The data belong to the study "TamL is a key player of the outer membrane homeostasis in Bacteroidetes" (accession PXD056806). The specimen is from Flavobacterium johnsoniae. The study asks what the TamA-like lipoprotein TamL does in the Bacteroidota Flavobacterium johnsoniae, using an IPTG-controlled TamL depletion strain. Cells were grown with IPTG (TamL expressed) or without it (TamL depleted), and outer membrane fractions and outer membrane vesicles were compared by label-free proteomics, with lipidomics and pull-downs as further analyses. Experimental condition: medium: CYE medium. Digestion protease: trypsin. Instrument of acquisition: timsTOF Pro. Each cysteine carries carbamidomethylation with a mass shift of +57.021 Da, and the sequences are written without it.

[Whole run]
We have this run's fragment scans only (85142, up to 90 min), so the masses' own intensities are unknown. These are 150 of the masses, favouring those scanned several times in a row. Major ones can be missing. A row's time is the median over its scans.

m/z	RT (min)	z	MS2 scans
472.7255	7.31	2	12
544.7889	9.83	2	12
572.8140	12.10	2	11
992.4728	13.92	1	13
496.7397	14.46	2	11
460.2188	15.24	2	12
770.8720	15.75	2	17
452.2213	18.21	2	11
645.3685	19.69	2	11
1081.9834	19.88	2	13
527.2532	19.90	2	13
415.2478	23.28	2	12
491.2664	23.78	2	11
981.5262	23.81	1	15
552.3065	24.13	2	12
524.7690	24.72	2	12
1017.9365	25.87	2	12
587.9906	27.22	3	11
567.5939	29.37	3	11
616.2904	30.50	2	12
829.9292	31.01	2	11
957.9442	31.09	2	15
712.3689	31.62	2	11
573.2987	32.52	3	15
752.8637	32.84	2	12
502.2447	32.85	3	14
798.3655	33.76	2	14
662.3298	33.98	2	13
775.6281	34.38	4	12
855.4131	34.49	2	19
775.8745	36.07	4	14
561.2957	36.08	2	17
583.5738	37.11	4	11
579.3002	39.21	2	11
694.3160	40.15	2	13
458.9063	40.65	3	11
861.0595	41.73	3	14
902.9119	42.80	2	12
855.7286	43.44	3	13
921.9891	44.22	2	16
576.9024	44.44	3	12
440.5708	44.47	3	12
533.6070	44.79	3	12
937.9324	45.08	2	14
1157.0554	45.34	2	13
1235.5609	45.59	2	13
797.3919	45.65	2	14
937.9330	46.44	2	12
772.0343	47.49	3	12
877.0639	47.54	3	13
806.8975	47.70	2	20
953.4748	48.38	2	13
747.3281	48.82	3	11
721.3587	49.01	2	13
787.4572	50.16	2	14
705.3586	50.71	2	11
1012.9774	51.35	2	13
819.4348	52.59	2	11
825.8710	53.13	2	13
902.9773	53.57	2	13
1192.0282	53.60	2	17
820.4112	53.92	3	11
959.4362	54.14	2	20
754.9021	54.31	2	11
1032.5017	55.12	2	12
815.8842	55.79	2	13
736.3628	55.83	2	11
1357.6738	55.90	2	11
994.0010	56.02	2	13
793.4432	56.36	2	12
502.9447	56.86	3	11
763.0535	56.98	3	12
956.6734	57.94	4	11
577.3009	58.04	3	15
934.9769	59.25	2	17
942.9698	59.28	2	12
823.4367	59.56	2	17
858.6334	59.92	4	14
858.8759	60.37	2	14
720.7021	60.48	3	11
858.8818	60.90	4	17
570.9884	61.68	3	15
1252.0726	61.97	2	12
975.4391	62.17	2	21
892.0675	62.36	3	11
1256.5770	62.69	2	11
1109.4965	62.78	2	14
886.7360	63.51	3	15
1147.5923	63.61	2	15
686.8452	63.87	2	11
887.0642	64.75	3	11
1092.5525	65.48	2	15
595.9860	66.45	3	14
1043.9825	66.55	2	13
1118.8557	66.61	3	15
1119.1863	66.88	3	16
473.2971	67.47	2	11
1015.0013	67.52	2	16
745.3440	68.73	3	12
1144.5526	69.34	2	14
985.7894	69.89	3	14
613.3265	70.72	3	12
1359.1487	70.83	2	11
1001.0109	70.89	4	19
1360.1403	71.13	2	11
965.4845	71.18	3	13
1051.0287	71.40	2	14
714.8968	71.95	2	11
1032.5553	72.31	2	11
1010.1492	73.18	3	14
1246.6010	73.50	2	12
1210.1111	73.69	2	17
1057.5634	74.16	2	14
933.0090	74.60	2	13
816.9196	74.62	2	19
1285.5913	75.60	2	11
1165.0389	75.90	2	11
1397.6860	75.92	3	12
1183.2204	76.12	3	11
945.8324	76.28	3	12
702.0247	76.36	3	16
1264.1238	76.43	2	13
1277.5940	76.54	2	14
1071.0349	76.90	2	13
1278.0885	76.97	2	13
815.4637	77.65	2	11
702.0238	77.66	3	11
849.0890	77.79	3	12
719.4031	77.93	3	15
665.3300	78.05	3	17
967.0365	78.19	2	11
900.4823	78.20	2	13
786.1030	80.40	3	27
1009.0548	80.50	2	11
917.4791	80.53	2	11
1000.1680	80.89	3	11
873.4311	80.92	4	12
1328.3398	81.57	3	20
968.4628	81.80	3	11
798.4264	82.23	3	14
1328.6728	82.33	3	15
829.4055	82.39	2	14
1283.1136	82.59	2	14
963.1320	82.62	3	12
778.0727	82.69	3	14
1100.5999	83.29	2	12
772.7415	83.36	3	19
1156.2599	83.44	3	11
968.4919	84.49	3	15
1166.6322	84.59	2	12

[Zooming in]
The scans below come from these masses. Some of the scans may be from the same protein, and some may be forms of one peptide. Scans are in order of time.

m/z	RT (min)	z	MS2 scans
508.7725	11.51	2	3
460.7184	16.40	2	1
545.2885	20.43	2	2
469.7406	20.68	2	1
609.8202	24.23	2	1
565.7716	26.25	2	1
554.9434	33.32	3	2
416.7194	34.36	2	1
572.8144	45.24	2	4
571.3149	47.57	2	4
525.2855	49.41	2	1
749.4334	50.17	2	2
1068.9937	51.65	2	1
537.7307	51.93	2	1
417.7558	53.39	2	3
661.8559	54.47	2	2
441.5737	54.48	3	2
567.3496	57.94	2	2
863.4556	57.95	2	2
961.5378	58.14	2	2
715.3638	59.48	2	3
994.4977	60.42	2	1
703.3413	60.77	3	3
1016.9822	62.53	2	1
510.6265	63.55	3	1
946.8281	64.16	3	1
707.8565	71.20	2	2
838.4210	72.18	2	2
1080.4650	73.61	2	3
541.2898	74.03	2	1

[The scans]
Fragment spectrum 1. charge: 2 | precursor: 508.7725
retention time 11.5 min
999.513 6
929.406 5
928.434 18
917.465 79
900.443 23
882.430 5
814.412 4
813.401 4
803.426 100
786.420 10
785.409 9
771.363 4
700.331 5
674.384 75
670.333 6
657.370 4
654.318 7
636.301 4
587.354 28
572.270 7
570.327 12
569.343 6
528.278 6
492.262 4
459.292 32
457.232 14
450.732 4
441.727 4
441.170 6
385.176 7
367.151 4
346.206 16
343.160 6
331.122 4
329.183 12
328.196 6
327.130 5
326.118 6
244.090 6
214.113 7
Potential peptides:
#1 VNESQLQAK | confident, 99%
Peak identities:
999.513 6 n/a
929.406 5 n/a
928.434 18 n/a
917.465 79 y8
900.443 23 y8-NH3
882.430 5 n/a
814.412 4 n/a
813.401 4 n/a
803.426 100 y7
786.420 10 n/a
785.409 9 y7-H2O
771.363 4 n/a
700.331 5 n/a
674.384 75 y6
670.333 6 n/a
657.370 4 n/a
654.318 7 b6-NH3
636.301 4 n/a
587.354 28 y5
572.270 7 n/a
570.327 12 y5-NH3
569.343 6 n/a
528.278 6 n/a
492.262 4 n/a
459.292 32 y4
457.232 14 n/a
450.732 4 y8-NH3 2+
441.727 4 n/a
441.170 6 n/a
385.176 7 n/a
367.151 4 n/a
346.206 16 y3
343.160 6 b3
331.122 4 int NES
329.183 12 y3-NH3
328.196 6 y3-H2O
327.130 5 n/a
326.118 6 n/a
244.090 6 n/a
214.113 7 n/a

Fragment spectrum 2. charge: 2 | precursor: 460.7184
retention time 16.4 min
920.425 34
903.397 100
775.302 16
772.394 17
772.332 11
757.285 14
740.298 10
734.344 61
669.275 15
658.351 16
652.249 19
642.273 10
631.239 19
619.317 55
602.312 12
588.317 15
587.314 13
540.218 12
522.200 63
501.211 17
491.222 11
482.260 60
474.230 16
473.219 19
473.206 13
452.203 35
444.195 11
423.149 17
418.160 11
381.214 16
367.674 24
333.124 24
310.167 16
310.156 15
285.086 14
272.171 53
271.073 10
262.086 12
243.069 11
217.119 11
Potential peptides:
#1 WDHTFSK | confident, 99%
Peak identities:
920.425 34 precursor
903.397 100 n/a
775.302 16 n/a
772.394 17 n/a
772.332 11 n/a
757.285 14 n/a
740.298 10 n/a
734.344 61 y6
669.275 15 b5-H2O
658.351 16 n/a
652.249 19 n/a
642.273 10 n/a
631.239 19 n/a
619.317 55 y5
602.312 12 n/a
588.317 15 n/a
587.314 13 n/a
540.218 12 b4
522.200 63 n/a
501.211 17 int DHTF
491.222 11 n/a
482.260 60 y4
474.230 16 n/a
473.219 19 n/a
473.206 13 n/a
452.203 35 precursor-NH3 2+
444.195 11 n/a
423.149 17 n/a
418.160 11 n/a
381.214 16 y3
367.674 24 y6 2+
333.124 24 n/a
310.167 16 y5 2+
310.156 15 n/a
285.086 14 n/a
272.171 53 n/a
271.073 10 n/a
262.086 12 n/a
243.069 11 n/a
217.119 11 y2-NH3
Another precursor seems to contribute: M[Oxidation]NALSDPR (2+, m/z 460.22): b2 (262.086), y2 (272.171), b3 (333.124), y4 (474.230), y5 (587.314), y6 (658.351), y7 (772.394)

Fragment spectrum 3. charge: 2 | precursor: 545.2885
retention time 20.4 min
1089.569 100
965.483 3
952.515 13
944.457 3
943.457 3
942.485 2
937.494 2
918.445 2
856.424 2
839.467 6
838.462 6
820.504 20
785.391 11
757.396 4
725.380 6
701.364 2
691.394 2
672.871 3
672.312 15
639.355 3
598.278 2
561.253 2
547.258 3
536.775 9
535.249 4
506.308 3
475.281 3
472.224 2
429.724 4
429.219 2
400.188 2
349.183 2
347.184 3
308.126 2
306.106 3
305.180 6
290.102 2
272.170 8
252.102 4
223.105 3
Potential peptides:
#1 HNLSYGIASK | possible, 50%
#2 HNLSYGLASK | possible, 50%
Peak identities (top candidate):
1089.569 100 precursor
965.483 3 n/a
952.515 13 y9
944.457 3 b9 M+1
943.457 3 b9
942.485 2 n/a
937.494 2 n/a
918.445 2 n/a
856.424 2 b8
839.467 6 y8 M+1
838.462 6 y8
820.504 20 n/a
785.391 11 b7
757.396 4 a7
725.380 6 y7
701.364 2 n/a
691.394 2 n/a
672.871 3 n/a
672.312 15 b6
639.355 3 n/a
598.278 2 n/a
561.253 2 n/a
547.258 3 n/a
536.775 9 precursor-NH3 2+
535.249 4 n/a
506.308 3 n/a
475.281 3 y5
472.224 2 n/a
429.724 4 n/a
429.219 2 n/a
400.188 2 n/a
349.183 2 n/a
347.184 3 b3-H2O
308.126 2 n/a
306.106 3 n/a
305.180 6 y3
290.102 2 n/a
272.170 8 n/a
252.102 4 n/a
223.105 3 n/a

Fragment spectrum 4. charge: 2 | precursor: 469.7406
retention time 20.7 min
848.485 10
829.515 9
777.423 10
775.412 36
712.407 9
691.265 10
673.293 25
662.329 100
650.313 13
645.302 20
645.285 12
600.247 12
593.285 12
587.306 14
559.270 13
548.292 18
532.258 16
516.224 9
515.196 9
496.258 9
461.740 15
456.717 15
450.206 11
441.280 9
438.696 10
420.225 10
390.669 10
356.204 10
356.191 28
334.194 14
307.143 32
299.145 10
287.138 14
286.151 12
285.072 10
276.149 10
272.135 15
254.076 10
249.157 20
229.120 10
Potential peptides:
#1 YLNQICK | confident, 99%
Peak identities:
848.485 10 n/a
829.515 9 n/a
777.423 10 n/a
775.412 36 y6
712.407 9 n/a
691.265 10 n/a
673.293 25 n/a
662.329 100 y5
650.313 13 n/a
645.302 20 y5-NH3
645.285 12 n/a
600.247 12 n/a
593.285 12 n/a
587.306 14 n/a
559.270 13 n/a
548.292 18 n/a
532.258 16 n/a
516.224 9 int NQIC
515.196 9 n/a
496.258 9 n/a
461.740 15 n/a
456.717 15 n/a
450.206 11 n/a
441.280 9 n/a
438.696 10 n/a
420.225 10 y3
390.669 10 n/a
356.204 10 n/a
356.191 28 int LNQ
334.194 14 n/a
307.143 32 y2
299.145 10 n/a
287.138 14 n/a
286.151 12 n/a
285.072 10 n/a
276.149 10 n/a
272.135 15 n/a
254.076 10 n/a
249.157 20 a2
229.120 10 n/a

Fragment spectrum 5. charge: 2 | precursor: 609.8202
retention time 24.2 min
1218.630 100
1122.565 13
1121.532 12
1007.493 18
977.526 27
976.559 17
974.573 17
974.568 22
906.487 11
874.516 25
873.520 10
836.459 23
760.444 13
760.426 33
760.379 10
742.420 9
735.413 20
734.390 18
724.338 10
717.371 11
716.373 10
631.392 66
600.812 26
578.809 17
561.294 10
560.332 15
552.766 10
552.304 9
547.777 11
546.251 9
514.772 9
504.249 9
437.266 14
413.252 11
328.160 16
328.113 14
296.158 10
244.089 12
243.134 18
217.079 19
Potential peptides:
#1 DETLENTIKR | confident, 99%
Peak identities:
1218.630 100 n/a
1122.565 13 n/a
1121.532 12 n/a
1007.493 18 n/a
977.526 27 n/a
976.559 17 n/a
974.573 17 n/a
974.568 22 y8
906.487 11 n/a
874.516 25 n/a
873.520 10 y7
836.459 23 n/a
760.444 13 n/a
760.426 33 y6
760.379 10 n/a
742.420 9 y6-H2O
735.413 20 n/a
734.390 18 n/a
724.338 10 n/a
717.371 11 n/a
716.373 10 n/a
631.392 66 y5
600.812 26 precursor-H2O 2+
578.809 17 n/a
561.294 10 n/a
560.332 15 n/a
552.766 10 n/a
552.304 9 y9 2+
547.777 11 n/a
546.251 9 n/a
514.772 9 n/a
504.249 9 n/a
437.266 14 y7 2+
413.252 11 n/a
328.160 16 n/a
328.113 14 b3-H2O
296.158 10 n/a
244.089 12 n/a
243.134 18 n/a
217.079 19 a2

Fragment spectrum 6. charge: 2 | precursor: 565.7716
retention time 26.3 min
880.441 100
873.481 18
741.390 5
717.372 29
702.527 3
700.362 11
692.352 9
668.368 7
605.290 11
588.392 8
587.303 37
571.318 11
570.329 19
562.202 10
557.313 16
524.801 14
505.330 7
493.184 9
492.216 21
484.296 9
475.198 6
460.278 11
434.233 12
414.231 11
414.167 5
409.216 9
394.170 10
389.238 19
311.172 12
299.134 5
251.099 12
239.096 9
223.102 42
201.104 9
Potential peptides:
#1 SYYEQAIEK | confident, 98%
Peak identities:
880.441 100 y7
873.481 18 n/a
741.390 5 n/a
717.372 29 y6
702.527 3 n/a
700.362 11 y6-NH3
692.352 9 n/a
668.368 7 n/a
605.290 11 n/a
588.392 8 n/a
587.303 37 n/a
571.318 11 y5-NH3
570.329 19 y5-H2O
562.202 10 n/a
557.313 16 n/a
524.801 14 n/a
505.330 7 n/a
493.184 9 n/a
492.216 21 n/a
484.296 9 n/a
475.198 6 n/a
460.278 11 y4
434.233 12 n/a
414.231 11 n/a
414.167 5 b3
409.216 9 n/a
394.170 10 n/a
389.238 19 y3
311.172 12 n/a
299.134 5 n/a
251.099 12 b2
239.096 9 n/a
223.102 42 n/a
201.104 9 n/a

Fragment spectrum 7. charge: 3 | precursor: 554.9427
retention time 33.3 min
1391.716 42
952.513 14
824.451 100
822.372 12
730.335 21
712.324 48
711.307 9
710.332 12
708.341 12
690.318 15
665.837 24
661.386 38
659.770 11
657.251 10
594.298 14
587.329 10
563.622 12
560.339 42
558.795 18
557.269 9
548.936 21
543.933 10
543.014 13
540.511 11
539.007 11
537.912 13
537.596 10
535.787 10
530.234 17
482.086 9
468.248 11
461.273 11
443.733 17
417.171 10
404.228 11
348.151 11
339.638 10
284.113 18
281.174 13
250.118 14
Potential peptides:
#1 QGFTNYQYTVADKK | probable, 90%
Peak identities:
1391.716 42 n/a
952.513 14 y8
824.451 100 y7
822.372 12 n/a
730.335 21 n/a
712.324 48 n/a
711.307 9 b6
710.332 12 n/a
708.341 12 n/a
690.318 15 n/a
665.837 24 y11 2+
661.386 38 y6
659.770 11 n/a
657.251 10 n/a
594.298 14 n/a
587.329 10 n/a
563.622 12 n/a
560.339 42 y5
558.795 18 n/a
557.269 9 n/a
548.936 21 precursor-H2O 3+
543.933 10 n/a
543.014 13 n/a
540.511 11 n/a
539.007 11 n/a
537.912 13 n/a
537.596 10 n/a
535.787 10 n/a
530.234 17 b5-H2O
482.086 9 n/a
468.248 11 y8-NH3 2+
461.273 11 y4
443.733 17 n/a
417.171 10 b4-NH3
404.228 11 n/a
348.151 11 n/a
339.638 10 n/a
284.113 18 n/a
281.174 13 n/a
250.118 14 n/a

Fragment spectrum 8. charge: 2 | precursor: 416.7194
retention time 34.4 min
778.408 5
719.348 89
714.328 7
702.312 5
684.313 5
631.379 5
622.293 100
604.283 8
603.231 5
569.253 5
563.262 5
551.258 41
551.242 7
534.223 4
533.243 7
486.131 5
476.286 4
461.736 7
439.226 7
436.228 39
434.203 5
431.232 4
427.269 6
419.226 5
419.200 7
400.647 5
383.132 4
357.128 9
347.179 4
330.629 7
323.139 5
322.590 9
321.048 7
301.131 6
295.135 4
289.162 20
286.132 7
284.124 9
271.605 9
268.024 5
Potential peptides:
#1 IPADFGGR | confident, 99%
Peak identities:
778.408 5 n/a
719.348 89 y7
714.328 7 n/a
702.312 5 y7-NH3
684.313 5 n/a
631.379 5 n/a
622.293 100 y6
604.283 8 y6-H2O
603.231 5 n/a
569.253 5 n/a
563.262 5 n/a
551.258 41 y5
551.242 7 n/a
534.223 4 n/a
533.243 7 y5-H2O
486.131 5 n/a
476.286 4 n/a
461.736 7 n/a
439.226 7 n/a
436.228 39 y4
434.203 5 n/a
431.232 4 n/a
427.269 6 n/a
419.226 5 n/a
419.200 7 y4-NH3
400.647 5 n/a
383.132 4 n/a
357.128 9 n/a
347.179 4 n/a
330.629 7 n/a
323.139 5 n/a
322.590 9 n/a
321.048 7 n/a
301.131 6 n/a
295.135 4 n/a
289.162 20 y3
286.132 7 n/a
284.124 9 int PAD
271.605 9 n/a
268.024 5 n/a

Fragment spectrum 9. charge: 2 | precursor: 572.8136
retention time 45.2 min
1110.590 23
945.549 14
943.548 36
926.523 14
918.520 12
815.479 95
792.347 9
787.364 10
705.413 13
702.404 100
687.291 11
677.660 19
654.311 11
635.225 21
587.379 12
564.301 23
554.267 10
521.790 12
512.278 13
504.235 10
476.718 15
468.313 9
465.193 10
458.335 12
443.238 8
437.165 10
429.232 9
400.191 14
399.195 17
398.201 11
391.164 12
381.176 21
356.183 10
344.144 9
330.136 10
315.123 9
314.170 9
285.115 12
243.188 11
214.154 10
Potential peptides:
#1 SNQLDEVVIK | confident, 99%
Peak identities:
1110.590 23 n/a
945.549 14 n/a
943.548 36 y8
926.523 14 y8-NH3
918.520 12 n/a
815.479 95 y7
792.347 9 n/a
787.364 10 n/a
705.413 13 n/a
702.404 100 y6
687.291 11 b6
677.660 19 n/a
654.311 11 n/a
635.225 21 n/a
587.379 12 y5
564.301 23 precursor-NH3 2+
554.267 10 n/a
521.790 12 n/a
512.278 13 n/a
504.235 10 n/a
476.718 15 n/a
468.313 9 n/a
465.193 10 n/a
458.335 12 y4
443.238 8 n/a
437.165 10 n/a
429.232 9 n/a
400.191 14 n/a
399.195 17 n/a
398.201 11 n/a
391.164 12 n/a
381.176 21 n/a
356.183 10 n/a
344.144 9 int DEV
330.136 10 b3
315.123 9 n/a
314.170 9 n/a
285.115 12 n/a
243.188 11 n/a
214.154 10 n/a

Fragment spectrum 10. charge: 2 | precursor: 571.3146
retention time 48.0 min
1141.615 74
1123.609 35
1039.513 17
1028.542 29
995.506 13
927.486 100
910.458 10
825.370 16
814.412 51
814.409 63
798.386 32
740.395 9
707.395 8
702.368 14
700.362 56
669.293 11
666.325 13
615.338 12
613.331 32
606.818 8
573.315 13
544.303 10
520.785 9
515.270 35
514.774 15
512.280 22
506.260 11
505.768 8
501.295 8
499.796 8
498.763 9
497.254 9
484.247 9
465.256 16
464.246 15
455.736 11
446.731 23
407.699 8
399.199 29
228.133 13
Potential peptides:
#1 LTLNSTIHDK | confident, 99%
Peak identities:
1141.615 74 precursor
1123.609 35 n/a
1039.513 17 n/a
1028.542 29 y9
995.506 13 b9
927.486 100 y8
910.458 10 y8-NH3
825.370 16 n/a
814.412 51 n/a
814.409 63 y7
798.386 32 n/a
740.395 9 n/a
707.395 8 n/a
702.368 14 n/a
700.362 56 y6
669.293 11 n/a
666.325 13 n/a
615.338 12 n/a
613.331 32 y5
606.818 8 n/a
573.315 13 n/a
544.303 10 n/a
520.785 9 n/a
515.270 35 n/a
514.774 15 y9 2+
512.280 22 y4
506.260 11 y9-NH3 2+
505.768 8 y9-H2O 2+
501.295 8 n/a
499.796 8 n/a
498.763 9 n/a
497.254 9 n/a
484.247 9 n/a
465.256 16 n/a
464.246 15 y8 2+
455.736 11 y8-NH3 2+
446.731 23 n/a
407.699 8 y7 2+
399.199 29 y3
228.133 13 int LN

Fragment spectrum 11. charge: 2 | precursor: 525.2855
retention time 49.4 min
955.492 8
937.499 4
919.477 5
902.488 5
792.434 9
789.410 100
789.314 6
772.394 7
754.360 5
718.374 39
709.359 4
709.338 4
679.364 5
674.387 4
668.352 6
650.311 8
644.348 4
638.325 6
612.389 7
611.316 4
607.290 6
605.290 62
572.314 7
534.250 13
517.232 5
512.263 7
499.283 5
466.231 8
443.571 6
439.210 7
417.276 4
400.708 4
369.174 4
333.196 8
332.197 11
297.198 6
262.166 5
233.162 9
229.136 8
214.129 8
Potential peptides:
#1 FLALAEETR | confident, 99%
Peak identities:
955.492 8 n/a
937.499 4 n/a
919.477 5 n/a
902.488 5 y8
792.434 9 n/a
789.410 100 y7
789.314 6 n/a
772.394 7 n/a
754.360 5 n/a
718.374 39 y6
709.359 4 n/a
709.338 4 n/a
679.364 5 n/a
674.387 4 n/a
668.352 6 n/a
650.311 8 n/a
644.348 4 n/a
638.325 6 n/a
612.389 7 n/a
611.316 4 n/a
607.290 6 n/a
605.290 62 y5
572.314 7 n/a
534.250 13 y4
517.232 5 n/a
512.263 7 n/a
499.283 5 n/a
466.231 8 n/a
443.571 6 n/a
439.210 7 n/a
417.276 4 n/a
400.708 4 n/a
369.174 4 n/a
333.196 8 n/a
332.197 11 b3
297.198 6 n/a
262.166 5 n/a
233.162 9 a2
229.136 8 n/a
214.129 8 n/a

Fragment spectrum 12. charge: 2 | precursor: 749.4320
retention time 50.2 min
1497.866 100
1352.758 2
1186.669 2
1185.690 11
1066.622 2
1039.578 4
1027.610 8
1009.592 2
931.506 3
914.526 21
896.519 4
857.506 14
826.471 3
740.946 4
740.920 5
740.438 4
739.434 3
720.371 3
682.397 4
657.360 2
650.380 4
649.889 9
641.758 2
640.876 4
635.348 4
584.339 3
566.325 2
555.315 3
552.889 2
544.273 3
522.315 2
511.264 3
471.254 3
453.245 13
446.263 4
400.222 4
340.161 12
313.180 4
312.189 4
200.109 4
Potential peptides:
#1 AQLSAIGSPIKGDLK | confident, 99%
Peak identities:
1497.866 100 precursor
1352.758 2 n/a
1186.669 2 n/a
1185.690 11 y12
1066.622 2 b11
1039.578 4 n/a
1027.610 8 y10
1009.592 2 y10-H2O
931.506 3 n/a
914.526 21 y9
896.519 4 y9-H2O
857.506 14 y8
826.471 3 n/a
740.946 4 n/a
740.920 5 precursor-NH3 2+
740.438 4 n/a
739.434 3 n/a
720.371 3 n/a
682.397 4 n/a
657.360 2 n/a
650.380 4 n/a
649.889 9 y13 2+
641.758 2 n/a
640.876 4 y13-H2O 2+
635.348 4 n/a
584.339 3 b6
566.325 2 b6-H2O
555.315 3 n/a
552.889 2 n/a
544.273 3 n/a
522.315 2 n/a
511.264 3 n/a
471.254 3 b5
453.245 13 b5-H2O
446.263 4 n/a
400.222 4 b4
340.161 12 n/a
313.180 4 n/a
312.189 4 n/a
200.109 4 n/a

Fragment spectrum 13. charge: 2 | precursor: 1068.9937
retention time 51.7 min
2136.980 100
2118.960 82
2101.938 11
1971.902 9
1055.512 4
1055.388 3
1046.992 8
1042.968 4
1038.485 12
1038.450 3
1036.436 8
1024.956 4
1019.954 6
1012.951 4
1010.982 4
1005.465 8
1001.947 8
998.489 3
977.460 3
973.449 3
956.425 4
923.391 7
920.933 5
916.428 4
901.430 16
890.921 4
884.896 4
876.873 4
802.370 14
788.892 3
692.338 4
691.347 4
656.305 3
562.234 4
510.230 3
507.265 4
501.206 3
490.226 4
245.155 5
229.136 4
Potential peptides: not identified

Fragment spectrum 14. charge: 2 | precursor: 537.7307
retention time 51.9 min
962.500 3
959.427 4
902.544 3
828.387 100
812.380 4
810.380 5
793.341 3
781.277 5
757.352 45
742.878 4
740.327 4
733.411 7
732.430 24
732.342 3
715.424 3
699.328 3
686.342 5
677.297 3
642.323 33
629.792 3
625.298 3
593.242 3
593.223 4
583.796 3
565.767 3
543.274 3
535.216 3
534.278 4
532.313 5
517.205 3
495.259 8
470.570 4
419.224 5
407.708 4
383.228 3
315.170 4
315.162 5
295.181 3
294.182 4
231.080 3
Potential peptides:
#1 DMADFNSFK | confident, 99%
Peak identities:
962.500 3 n/a
959.427 4 y8
902.544 3 n/a
828.387 100 y7
812.380 4 n/a
810.380 5 y7-H2O
793.341 3 n/a
781.277 5 b7
757.352 45 y6
742.878 4 n/a
740.327 4 y6-NH3
733.411 7 n/a
732.430 24 n/a
732.342 3 n/a
715.424 3 n/a
699.328 3 n/a
686.342 5 n/a
677.297 3 n/a
642.323 33 y5
629.792 3 n/a
625.298 3 y5-NH3
593.242 3 n/a
593.223 4 n/a
583.796 3 n/a
565.767 3 n/a
543.274 3 n/a
535.216 3 n/a
534.278 4 n/a
532.313 5 n/a
517.205 3 n/a
495.259 8 y4
470.570 4 n/a
419.224 5 n/a
407.708 4 n/a
383.228 3 n/a
315.170 4 n/a
315.162 5 n/a
295.181 3 n/a
294.182 4 y2
231.080 3 n/a

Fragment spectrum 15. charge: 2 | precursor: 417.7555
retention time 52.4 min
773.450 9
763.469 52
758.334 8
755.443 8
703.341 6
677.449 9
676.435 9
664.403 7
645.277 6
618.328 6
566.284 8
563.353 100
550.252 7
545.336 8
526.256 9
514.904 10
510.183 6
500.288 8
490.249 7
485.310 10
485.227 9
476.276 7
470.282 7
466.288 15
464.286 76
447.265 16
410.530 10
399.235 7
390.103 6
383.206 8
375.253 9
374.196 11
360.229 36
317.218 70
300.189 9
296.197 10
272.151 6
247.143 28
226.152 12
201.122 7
Potential peptides:
#1 ASIVFIGK | confident, 99%
Peak identities:
773.450 9 n/a
763.469 52 y7
758.334 8 n/a
755.443 8 n/a
703.341 6 n/a
677.449 9 n/a
676.435 9 y6
664.403 7 n/a
645.277 6 n/a
618.328 6 n/a
566.284 8 n/a
563.353 100 y5
550.252 7 n/a
545.336 8 n/a
526.256 9 n/a
514.904 10 n/a
510.183 6 n/a
500.288 8 b5-H2O
490.249 7 n/a
485.310 10 n/a
485.227 9 n/a
476.276 7 n/a
470.282 7 n/a
466.288 15 n/a
464.286 76 y4
447.265 16 y4-NH3
410.530 10 n/a
399.235 7 n/a
390.103 6 n/a
383.206 8 n/a
375.253 9 n/a
374.196 11 n/a
360.229 36 int IVF
317.218 70 y3
300.189 9 y3-NH3
296.197 10 n/a
272.151 6 n/a
247.143 28 int VF
226.152 12 n/a
201.122 7 int SI

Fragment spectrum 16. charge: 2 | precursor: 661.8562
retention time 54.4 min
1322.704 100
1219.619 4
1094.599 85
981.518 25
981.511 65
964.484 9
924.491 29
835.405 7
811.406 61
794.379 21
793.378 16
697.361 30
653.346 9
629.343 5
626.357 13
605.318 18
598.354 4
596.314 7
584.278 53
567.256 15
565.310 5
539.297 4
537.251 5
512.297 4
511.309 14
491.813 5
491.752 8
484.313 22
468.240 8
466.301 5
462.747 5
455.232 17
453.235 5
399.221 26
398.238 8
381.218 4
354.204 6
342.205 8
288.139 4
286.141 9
Potential peptides:
#1 LDIGINIEGNHK | possible, 50%
#2 LDIGLNIEGNHK | possible, 50%
Peak identities (top candidate):
1322.704 100 precursor
1219.619 4 n/a
1094.599 85 y10
981.518 25 n/a
981.511 65 y9
964.484 9 y9-NH3
924.491 29 y8
835.405 7 n/a
811.406 61 y7
794.379 21 y7-NH3
793.378 16 n/a
697.361 30 y6
653.346 9 precursor-NH3 2+
629.343 5 n/a
626.357 13 b6
605.318 18 y11 2+
598.354 4 a6
596.314 7 y11-H2O 2+
584.278 53 y5
567.256 15 y5-NH3
565.310 5 n/a
539.297 4 y10-NH3 2+
537.251 5 n/a
512.297 4 n/a
511.309 14 n/a
491.813 5 n/a
491.752 8 n/a
484.313 22 n/a
468.240 8 n/a
466.301 5 n/a
462.747 5 y8 2+
455.232 17 y4
453.235 5 n/a
399.221 26 b4
398.238 8 int IGIN
381.218 4 b4-H2O
354.204 6 n/a
342.205 8 b3
288.139 4 n/a
286.141 9 int DIG

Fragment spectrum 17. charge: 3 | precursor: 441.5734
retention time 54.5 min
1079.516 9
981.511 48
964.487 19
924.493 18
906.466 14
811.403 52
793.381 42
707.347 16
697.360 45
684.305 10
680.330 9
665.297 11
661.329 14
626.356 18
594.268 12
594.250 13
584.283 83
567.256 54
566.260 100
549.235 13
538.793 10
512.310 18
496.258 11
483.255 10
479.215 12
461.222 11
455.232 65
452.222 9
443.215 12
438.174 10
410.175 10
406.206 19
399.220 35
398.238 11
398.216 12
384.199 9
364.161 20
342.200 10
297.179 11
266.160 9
Potential peptides:
#1 LDIGINIEGNHK | possible, 50%
#2 LDIGLNIEGNHK | possible, 50%
Peak identities (top candidate):
1079.516 9 n/a
981.511 48 y9
964.487 19 y9-NH3
924.493 18 y8
906.466 14 y8-H2O
811.403 52 y7
793.381 42 y7-H2O
707.347 16 n/a
697.360 45 y6
684.305 10 n/a
680.330 9 y6-NH3
665.297 11 n/a
661.329 14 n/a
626.356 18 b6
594.268 12 n/a
594.250 13 n/a
584.283 83 y5
567.256 54 y5-NH3
566.260 100 y5-H2O
549.235 13 n/a
538.793 10 y10-H2O 2+
512.310 18 b5
496.258 11 n/a
483.255 10 n/a
479.215 12 n/a
461.222 11 n/a
455.232 65 y4
452.222 9 n/a
443.215 12 n/a
438.174 10 int EGNH
410.175 10 n/a
406.206 19 y7 2+
399.220 35 b4
398.238 11 int IGIN
398.216 12 y3
384.199 9 n/a
364.161 20 n/a
342.200 10 b3
297.179 11 n/a
266.160 9 y2-H2O

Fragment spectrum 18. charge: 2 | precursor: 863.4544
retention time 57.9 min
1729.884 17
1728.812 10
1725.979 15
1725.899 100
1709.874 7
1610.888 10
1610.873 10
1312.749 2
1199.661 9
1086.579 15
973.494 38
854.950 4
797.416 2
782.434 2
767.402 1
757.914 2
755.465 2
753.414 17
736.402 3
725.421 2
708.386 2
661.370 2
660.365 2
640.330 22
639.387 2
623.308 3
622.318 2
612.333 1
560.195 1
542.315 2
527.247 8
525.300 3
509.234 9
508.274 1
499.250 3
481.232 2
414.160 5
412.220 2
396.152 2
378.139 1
Potential peptides:
#1 DPNSLLIPTDVEKER | probable, 90%
Peak identities:
1729.884 17 n/a
1728.812 10 n/a
1725.979 15 n/a
1725.899 100 precursor
1709.874 7 n/a
1610.888 10 n/a
1610.873 10 y14
1312.749 2 y11
1199.661 9 y10
1086.579 15 y9
973.494 38 y8
854.950 4 n/a
797.416 2 n/a
782.434 2 n/a
767.402 1 n/a
757.914 2 n/a
755.465 2 n/a
753.414 17 b7
736.402 3 n/a
725.421 2 a7
708.386 2 n/a
661.370 2 n/a
660.365 2 y5
640.330 22 b6
639.387 2 n/a
623.308 3 b6-NH3
622.318 2 b6-H2O
612.333 1 a6
560.195 1 n/a
542.315 2 n/a
527.247 8 b5
525.300 3 int PNSLL
509.234 9 b5-H2O
508.274 1 n/a
499.250 3 a5
481.232 2 n/a
414.160 5 b4
412.220 2 int PNSL
396.152 2 b4-H2O
378.139 1 n/a

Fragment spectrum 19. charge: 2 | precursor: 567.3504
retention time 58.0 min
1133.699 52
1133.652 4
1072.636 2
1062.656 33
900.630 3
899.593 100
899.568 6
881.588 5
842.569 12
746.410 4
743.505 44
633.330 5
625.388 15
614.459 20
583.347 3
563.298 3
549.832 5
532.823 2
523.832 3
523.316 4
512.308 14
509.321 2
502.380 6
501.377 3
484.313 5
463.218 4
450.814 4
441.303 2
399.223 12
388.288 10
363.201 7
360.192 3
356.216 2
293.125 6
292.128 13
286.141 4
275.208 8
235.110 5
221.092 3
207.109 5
Potential peptides:
#1 AYGVELLLKK | confident, 99%
Peak identities:
1133.699 52 precursor
1133.652 4 n/a
1072.636 2 n/a
1062.656 33 y9
900.630 3 n/a
899.593 100 y8
899.568 6 n/a
881.588 5 y8-H2O
842.569 12 y7
746.410 4 b7
743.505 44 y6
633.330 5 b6
625.388 15 n/a
614.459 20 y5
583.347 3 n/a
563.298 3 n/a
549.832 5 n/a
532.823 2 n/a
523.832 3 n/a
523.316 4 y9-NH3 2+
512.308 14 n/a
509.321 2 n/a
502.380 6 n/a
501.377 3 y4
484.313 5 n/a
463.218 4 n/a
450.814 4 n/a
441.303 2 n/a
399.223 12 int GVEL
388.288 10 y3
363.201 7 n/a
360.192 3 n/a
356.216 2 int ELL
293.125 6 n/a
292.128 13 b3
286.141 4 int GVE
275.208 8 y2
235.110 5 b2
221.092 3 int YG
207.109 5 a2

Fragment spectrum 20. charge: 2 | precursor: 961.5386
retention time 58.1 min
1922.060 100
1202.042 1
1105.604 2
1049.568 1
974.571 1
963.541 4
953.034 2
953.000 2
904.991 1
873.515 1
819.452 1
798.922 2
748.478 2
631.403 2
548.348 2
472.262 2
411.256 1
Potential peptides:
#1 ITITFKDETLENTIKR | probable, 90%
Peak identities:
1922.060 100 precursor
1202.042 1 n/a
1105.604 2 n/a
1049.568 1 b9
974.571 1 y8
963.541 4 n/a
953.034 2 precursor-NH3 2+
953.000 2 n/a
904.991 1 y15 2+
873.515 1 y7
819.452 1 b7
798.922 2 n/a
748.478 2 n/a
631.403 2 n/a
548.348 2 n/a
472.262 2 n/a
411.256 1 b4-H2O

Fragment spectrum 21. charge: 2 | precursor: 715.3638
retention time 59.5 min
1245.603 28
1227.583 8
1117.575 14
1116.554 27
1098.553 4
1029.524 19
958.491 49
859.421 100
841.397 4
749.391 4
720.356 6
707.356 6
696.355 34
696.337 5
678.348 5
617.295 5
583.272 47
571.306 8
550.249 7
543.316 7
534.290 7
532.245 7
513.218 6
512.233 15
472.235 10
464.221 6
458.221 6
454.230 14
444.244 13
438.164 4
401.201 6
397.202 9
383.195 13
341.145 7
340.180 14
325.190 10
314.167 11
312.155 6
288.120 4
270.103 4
Potential peptides:
#1 ALESAVYLADSYK | confident, 99%
Peak identities:
1245.603 28 y11
1227.583 8 y11-H2O
1117.575 14 n/a
1116.554 27 y10
1098.553 4 y10-H2O
1029.524 19 y9
958.491 49 y8
859.421 100 y7
841.397 4 y7-H2O
749.391 4 n/a
720.356 6 n/a
707.356 6 n/a
696.355 34 y6
696.337 5 n/a
678.348 5 y6-H2O
617.295 5 n/a
583.272 47 y5
571.306 8 b6
550.249 7 n/a
543.316 7 a6
534.290 7 n/a
532.245 7 n/a
513.218 6 n/a
512.233 15 y4
472.235 10 b5
464.221 6 n/a
458.221 6 n/a
454.230 14 b5-H2O
444.244 13 a5
438.164 4 n/a
401.201 6 b4
397.202 9 y3
383.195 13 b4-H2O
341.145 7 n/a
340.180 14 n/a
325.190 10 n/a
314.167 11 b3
312.155 6 n/a
288.120 4 int ESA
270.103 4 n/a

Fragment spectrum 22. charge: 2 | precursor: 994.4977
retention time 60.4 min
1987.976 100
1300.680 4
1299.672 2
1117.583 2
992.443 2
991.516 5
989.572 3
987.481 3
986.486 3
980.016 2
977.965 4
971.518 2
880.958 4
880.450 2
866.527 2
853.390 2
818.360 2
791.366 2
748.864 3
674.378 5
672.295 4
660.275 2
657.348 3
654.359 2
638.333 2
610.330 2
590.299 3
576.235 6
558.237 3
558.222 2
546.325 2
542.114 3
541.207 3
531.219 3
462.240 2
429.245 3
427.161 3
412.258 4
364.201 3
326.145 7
Potential peptides:
#1 NNPYSIYFVTDQN[Deamidated]GKVK | likely, 80%
Peak identities:
1987.976 100 precursor
1300.680 4 n/a
1299.672 2 y11
1117.583 2 n/a
992.443 2 n/a
991.516 5 n/a
989.572 3 n/a
987.481 3 n/a
986.486 3 n/a
980.016 2 n/a
977.965 4 n/a
971.518 2 y9-H2O
880.958 4 y15 2+ M+1
880.450 2 y15 2+
866.527 2 n/a
853.390 2 n/a
818.360 2 n/a
791.366 2 n/a
748.864 3 n/a
674.378 5 y6
672.295 4 b6-NH3
660.275 2 n/a
657.348 3 y6-NH3
654.359 2 n/a
638.333 2 n/a
610.330 2 n/a
590.299 3 n/a
576.235 6 b5
558.237 3 b5-H2O
558.222 2 n/a
546.325 2 y5
542.114 3 n/a
541.207 3 n/a
531.219 3 n/a
462.240 2 n/a
429.245 3 n/a
427.161 3 n/a
412.258 4 n/a
364.201 3 n/a
326.145 7 b3

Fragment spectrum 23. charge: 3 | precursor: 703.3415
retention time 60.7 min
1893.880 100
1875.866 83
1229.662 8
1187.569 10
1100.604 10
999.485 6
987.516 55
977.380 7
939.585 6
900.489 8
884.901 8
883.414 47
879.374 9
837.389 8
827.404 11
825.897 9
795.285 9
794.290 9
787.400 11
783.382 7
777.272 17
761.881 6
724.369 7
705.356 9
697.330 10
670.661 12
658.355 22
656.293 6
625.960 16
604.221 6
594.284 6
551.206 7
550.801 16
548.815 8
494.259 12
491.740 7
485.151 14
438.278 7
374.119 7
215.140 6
Potential peptides:
#1 TLQDEEYEISLEGYYKK | confident, 99%
Peak identities:
1893.880 100 y15
1875.866 83 y15-H2O
1229.662 8 y10
1187.569 10 n/a
1100.604 10 y9
999.485 6 n/a
987.516 55 y8
977.380 7 n/a
939.585 6 n/a
900.489 8 y7
884.901 8 n/a
883.414 47 y14 2+
879.374 9 b7
837.389 8 n/a
827.404 11 n/a
825.897 9 y13 2+
795.285 9 n/a
794.290 9 n/a
787.400 11 y6
783.382 7 n/a
777.272 17 n/a
761.881 6 n/a
724.369 7 n/a
705.356 9 n/a
697.330 10 precursor-H2O 3+
670.661 12 n/a
658.355 22 y5
656.293 6 n/a
625.960 16 n/a
604.221 6 n/a
594.284 6 n/a
551.206 7 n/a
550.801 16 y9 2+
548.815 8 n/a
494.259 12 y8 2+
491.740 7 n/a
485.151 14 n/a
438.278 7 y3
374.119 7 int DEE
215.140 6 b2

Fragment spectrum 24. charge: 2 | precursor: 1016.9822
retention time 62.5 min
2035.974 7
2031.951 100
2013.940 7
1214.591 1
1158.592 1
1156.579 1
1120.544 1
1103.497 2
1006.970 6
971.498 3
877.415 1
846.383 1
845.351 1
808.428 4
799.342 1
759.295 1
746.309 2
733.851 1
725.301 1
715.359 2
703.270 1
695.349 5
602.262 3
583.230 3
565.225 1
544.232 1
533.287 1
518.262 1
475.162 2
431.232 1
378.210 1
Potential peptides:
#1 IGSNNDIYNAYLYTNAAR | probable, 90%
Peak identities:
2035.974 7 n/a
2031.951 100 n/a
2013.940 7 n/a
1214.591 1 n/a
1158.592 1 n/a
1156.579 1 y10
1120.544 1 n/a
1103.497 2 n/a
1006.970 6 n/a
971.498 3 y8
877.415 1 b8
846.383 1 n/a
845.351 1 n/a
808.428 4 y7
799.342 1 n/a
759.295 1 n/a
746.309 2 n/a
733.851 1 n/a
725.301 1 n/a
715.359 2 n/a
703.270 1 n/a
695.349 5 y6
602.262 3 n/a
583.230 3 n/a
565.225 1 n/a
544.232 1 n/a
533.287 1 n/a
518.262 1 n/a
475.162 2 n/a
431.232 1 y4
378.210 1 n/a

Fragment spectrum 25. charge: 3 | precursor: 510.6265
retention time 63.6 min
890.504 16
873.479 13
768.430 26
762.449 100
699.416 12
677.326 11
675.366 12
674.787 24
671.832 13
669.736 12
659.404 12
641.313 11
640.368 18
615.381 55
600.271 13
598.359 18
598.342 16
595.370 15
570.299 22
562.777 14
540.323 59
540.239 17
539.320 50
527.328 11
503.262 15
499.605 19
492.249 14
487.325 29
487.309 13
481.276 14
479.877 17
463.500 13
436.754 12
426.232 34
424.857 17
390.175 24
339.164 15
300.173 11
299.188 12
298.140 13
Potential peptides:
#1 KPEAITQFQNILK | confident, 99%
Peak identities:
890.504 16 y7
873.479 13 y7-NH3
768.430 26 b7
762.449 100 y6
699.416 12 n/a
677.326 11 n/a
675.366 12 n/a
674.787 24 n/a
671.832 13 n/a
669.736 12 n/a
659.404 12 n/a
641.313 11 n/a
640.368 18 b6
615.381 55 y5
600.271 13 n/a
598.359 18 y5-NH3
598.342 16 n/a
595.370 15 n/a
570.299 22 b10-H2O 2+
562.777 14 n/a
540.323 59 n/a
540.239 17 n/a
539.320 50 b5
527.328 11 n/a
503.262 15 int FQNI
499.605 19 n/a
492.249 14 n/a
487.325 29 y4
487.309 13 n/a
481.276 14 n/a
479.877 17 n/a
463.500 13 n/a
436.754 12 n/a
426.232 34 b4
424.857 17 n/a
390.175 24 int FQN
339.164 15 n/a
300.173 11 n/a
299.188 12 n/a
298.140 13 int PEA

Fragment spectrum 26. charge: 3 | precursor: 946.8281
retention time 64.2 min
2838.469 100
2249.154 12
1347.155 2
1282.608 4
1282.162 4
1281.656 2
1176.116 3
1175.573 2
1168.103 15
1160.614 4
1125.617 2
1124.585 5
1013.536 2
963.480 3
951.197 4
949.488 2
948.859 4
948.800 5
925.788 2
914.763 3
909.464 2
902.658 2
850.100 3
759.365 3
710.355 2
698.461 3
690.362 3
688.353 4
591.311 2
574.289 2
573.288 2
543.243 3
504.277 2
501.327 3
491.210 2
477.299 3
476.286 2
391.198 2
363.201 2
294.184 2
Potential peptides:
#1 LYNISPGYQHPKDPNSLLIPTDVEK | probable, 90%
Peak identities:
2838.469 100 precursor
2249.154 12 n/a
1347.155 2 n/a
1282.608 4 n/a
1282.162 4 b23 2+
1281.656 2 y23 2+
1176.116 3 n/a
1175.573 2 n/a
1168.103 15 y21 2+
1160.614 4 n/a
1125.617 2 n/a
1124.585 5 b20 2+
1013.536 2 n/a
963.480 3 n/a
951.197 4 n/a
949.488 2 n/a
948.859 4 n/a
948.800 5 n/a
925.788 2 n/a
914.763 3 n/a
909.464 2 n/a
902.658 2 n/a
850.100 3 n/a
759.365 3 n/a
710.355 2 n/a
698.461 3 n/a
690.362 3 n/a
688.353 4 b6
591.311 2 b5
574.289 2 b5-NH3
573.288 2 y5-H2O
543.243 3 n/a
504.277 2 b4
501.327 3 n/a
491.210 2 n/a
477.299 3 n/a
476.286 2 a4
391.198 2 b3
363.201 2 a3
294.184 2 n/a

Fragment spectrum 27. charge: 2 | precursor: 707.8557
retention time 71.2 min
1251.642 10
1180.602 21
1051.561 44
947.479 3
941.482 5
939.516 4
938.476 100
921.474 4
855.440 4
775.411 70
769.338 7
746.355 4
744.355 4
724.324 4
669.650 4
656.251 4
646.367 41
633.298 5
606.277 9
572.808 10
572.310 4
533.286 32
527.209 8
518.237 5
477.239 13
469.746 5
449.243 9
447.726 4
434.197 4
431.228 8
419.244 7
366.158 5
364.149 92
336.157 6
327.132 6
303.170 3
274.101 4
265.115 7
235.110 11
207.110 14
Potential peptides:
#1 YAEIYEINMLR | confident, 99%
Peak identities:
1251.642 10 y10
1180.602 21 y9
1051.561 44 y8
947.479 3 n/a
941.482 5 n/a
939.516 4 n/a
938.476 100 y7
921.474 4 n/a
855.440 4 n/a
775.411 70 y6
769.338 7 b6
746.355 4 n/a
744.355 4 n/a
724.324 4 n/a
669.650 4 n/a
656.251 4 n/a
646.367 41 y5
633.298 5 n/a
606.277 9 n/a
572.808 10 n/a
572.310 4 n/a
533.286 32 y4
527.209 8 n/a
518.237 5 n/a
477.239 13 b4
469.746 5 y7 2+
449.243 9 n/a
447.726 4 n/a
434.197 4 n/a
431.228 8 n/a
419.244 7 y3
366.158 5 n/a
364.149 92 b3
336.157 6 a3
327.132 6 n/a
303.170 3 n/a
274.101 4 n/a
265.115 7 n/a
235.110 11 b2
207.110 14 a2

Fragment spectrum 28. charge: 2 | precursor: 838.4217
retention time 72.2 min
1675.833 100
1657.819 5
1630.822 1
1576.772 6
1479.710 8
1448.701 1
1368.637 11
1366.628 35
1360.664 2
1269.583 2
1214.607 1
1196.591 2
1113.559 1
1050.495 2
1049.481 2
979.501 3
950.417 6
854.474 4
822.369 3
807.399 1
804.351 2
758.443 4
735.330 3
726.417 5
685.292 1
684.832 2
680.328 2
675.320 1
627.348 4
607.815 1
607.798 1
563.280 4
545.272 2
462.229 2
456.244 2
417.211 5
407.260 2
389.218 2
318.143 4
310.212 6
Potential peptides: none found

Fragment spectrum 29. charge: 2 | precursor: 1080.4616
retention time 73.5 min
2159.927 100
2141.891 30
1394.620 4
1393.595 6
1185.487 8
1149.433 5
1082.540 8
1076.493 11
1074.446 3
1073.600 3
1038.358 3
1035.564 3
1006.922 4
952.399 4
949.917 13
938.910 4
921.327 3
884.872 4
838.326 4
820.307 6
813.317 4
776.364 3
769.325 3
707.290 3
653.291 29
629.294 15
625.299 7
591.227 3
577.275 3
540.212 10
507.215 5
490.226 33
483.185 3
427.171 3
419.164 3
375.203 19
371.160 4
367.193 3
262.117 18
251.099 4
Potential peptides:
#1 FNIDYDSNDVNSFDFGYK | confident, 99%
Peak identities:
2159.927 100 n/a
2141.891 30 n/a
1394.620 4 n/a
1393.595 6 n/a
1185.487 8 n/a
1149.433 5 n/a
1082.540 8 n/a
1076.493 11 y9
1074.446 3 n/a
1073.600 3 n/a
1038.358 3 n/a
1035.564 3 n/a
1006.922 4 y17 2+
952.399 4 n/a
949.917 13 y16 2+
938.910 4 n/a
921.327 3 n/a
884.872 4 n/a
838.326 4 b7-NH3
820.307 6 n/a
813.317 4 n/a
776.364 3 y6
769.325 3 n/a
707.290 3 n/a
653.291 29 b5
629.294 15 y5
625.299 7 a5
591.227 3 n/a
577.275 3 n/a
540.212 10 n/a
507.215 5 n/a
490.226 33 b4
483.185 3 int DFGY
427.171 3 n/a
419.164 3 n/a
375.203 19 b3
371.160 4 n/a
367.193 3 y3
262.117 18 b2
251.099 4 n/a

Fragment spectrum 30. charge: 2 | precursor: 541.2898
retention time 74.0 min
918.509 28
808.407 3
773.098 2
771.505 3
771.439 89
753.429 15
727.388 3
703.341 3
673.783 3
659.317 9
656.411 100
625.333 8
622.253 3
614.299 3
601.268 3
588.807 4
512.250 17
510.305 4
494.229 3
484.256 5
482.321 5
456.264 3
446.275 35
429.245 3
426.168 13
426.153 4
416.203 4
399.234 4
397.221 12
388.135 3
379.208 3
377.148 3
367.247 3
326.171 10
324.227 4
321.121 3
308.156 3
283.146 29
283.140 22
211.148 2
Potential peptides:
#1 YFDPIWLK | confident, 98%
Peak identities:
918.509 28 y7
808.407 3 n/a
773.098 2 n/a
771.505 3 n/a
771.439 89 y6
753.429 15 y6-H2O
727.388 3 n/a
703.341 3 n/a
673.783 3 n/a
659.317 9 n/a
656.411 100 y5
625.333 8 n/a
622.253 3 n/a
614.299 3 n/a
601.268 3 n/a
588.807 4 n/a
512.250 17 int DPIW
510.305 4 int PIWL
494.229 3 n/a
484.256 5 n/a
482.321 5 n/a
456.264 3 n/a
446.275 35 y3
429.245 3 y3-NH3
426.168 13 b3
426.153 4 n/a
416.203 4 n/a
399.234 4 n/a
397.221 12 int PIW
388.135 3 n/a
379.208 3 n/a
377.148 3 n/a
367.247 3 n/a
326.171 10 int DPI
324.227 4 n/a
321.121 3 n/a
308.156 3 n/a
283.146 29 a2
283.140 22 n/a
211.148 2 n/a

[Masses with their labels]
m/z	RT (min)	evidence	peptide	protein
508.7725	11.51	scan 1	VNESQLQAK	TonB-dependent receptor, plug (A5FJZ8)
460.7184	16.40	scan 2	WDHTFSK	TonB-dependent receptor, plug (A5FJZ8)
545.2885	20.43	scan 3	HNLSYGIASK (I or L uncertain)	TonB-dependent receptor, plug (A5FJZ8)
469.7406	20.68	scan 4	YLNQICK	Transcriptional regulator, AraC family (A5FFA5)
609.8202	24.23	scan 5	DETLENTIKR	TonB-dependent receptor, plug (A5FJZ8)
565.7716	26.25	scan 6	SYYEQAIEK	Tetratricopeptide repeat-containing protein (A0A1M5R707)
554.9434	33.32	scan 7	QGFTNYQYTVADKK	Type 9 secretion system plug protein N-terminal domain-containing protein (A0A1M5FX00)
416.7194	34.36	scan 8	IPADFGGR	TonB-dependent receptor, plug (A5FJZ8)
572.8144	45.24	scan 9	SNQLDEVVIK	TonB-dependent receptor, plug (A5FJZ8)
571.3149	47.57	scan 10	LTLNSTIHDK	TonB-dependent receptor, plug (A5FJZ8)
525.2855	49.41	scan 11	FLALAEETR	rsmI
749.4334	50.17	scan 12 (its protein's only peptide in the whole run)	AQLSAIGSPIKGDLK	Ribosomal large subunit pseudouridine synthase D (A0A1M5IU66) (rests on one peptide)
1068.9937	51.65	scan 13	unknown	-
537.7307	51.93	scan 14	DMADFNSFK	4-hydroxythreonine-4-phosphate dehydrogenase (A5FM92)
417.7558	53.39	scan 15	ASIVFIGK	TonB-dependent receptor, plug (A5FJZ8)
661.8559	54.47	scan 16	LDIGINIEGNHK (I or L uncertain)	TonB-dependent receptor, plug (A5FJZ8)
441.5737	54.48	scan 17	LDIGINIEGNHK (I or L uncertain)	TonB-dependent receptor, plug (A5FJZ8)
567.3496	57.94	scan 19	AYGVELLLKK	TonB-dependent receptor, plug (A5FJZ8)
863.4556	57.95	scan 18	DPNSLLIPTDVEKER	TonB-dependent receptor, plug (A5FJZ8)
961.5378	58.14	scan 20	ITITFKDETLENTIKR	TonB-dependent receptor, plug (A5FJZ8)
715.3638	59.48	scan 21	ALESAVYLADSYK	TonB-dependent receptor, plug (A5FJZ8)
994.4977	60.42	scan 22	NNPYSIYFVTDQN[Deamidated]GKVK (uncertain)	TonB-dependent receptor, plug (A5FJZ8), if the peptide is right
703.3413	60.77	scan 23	TLQDEEYEISLEGYYKK	TonB-dependent receptor, plug (A5FJZ8)
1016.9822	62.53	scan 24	IGSNNDIYNAYLYTNAAR	Type 9 secretion system plug protein N-terminal domain-containing protein (A0A1M5FX00)
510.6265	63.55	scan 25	KPEAITQFQNILK	Tetratricopeptide repeat-containing protein (A0A1M5R707)
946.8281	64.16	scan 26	LYNISPGYQHPKDPNSLLIPTDVEK	TonB-dependent receptor, plug (A5FJZ8)
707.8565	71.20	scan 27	YAEIYEINMLR	nuoI
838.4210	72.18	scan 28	unknown	-
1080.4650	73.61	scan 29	FNIDYDSNDVNSFDFGYK	TonB-dependent receptor, plug (A5FJZ8)
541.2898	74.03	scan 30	YFDPIWLK	TonB-dependent receptor, plug (A5FJZ8)

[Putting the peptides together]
- Scans 1, 2, 3, 5, 8, 9, 10, 15, 16, 17, 18, 19, 20, 21, 23, 26, 29 and 30: 17 peptides of TonB-dependent receptor, plug (Fjoh_1438, A5FJZ8). These scans cover residues 26-41, 51-58, 97-106, 149-156, 244-253, 354-361, 479-485, 500-526, 535-584, 704-720, 750-759 and 861-872 of its 928 residues. Scan 22 may belong here too.
- Scans 6 and 25: 2 peptides of Tetratricopeptide repeat-containing protein (SAMN05444388_10838, A0A1M5R707). These scans cover residues 105-113 and 482-494 of its 593 residues.
- Scans 7 and 24: 2 peptides of Type 9 secretion system plug protein N-terminal domain-containing protein (SAMN05444388_101146, A0A1M5FX00). These scans cover residues 257-274 and 357-370 of its 419 residues.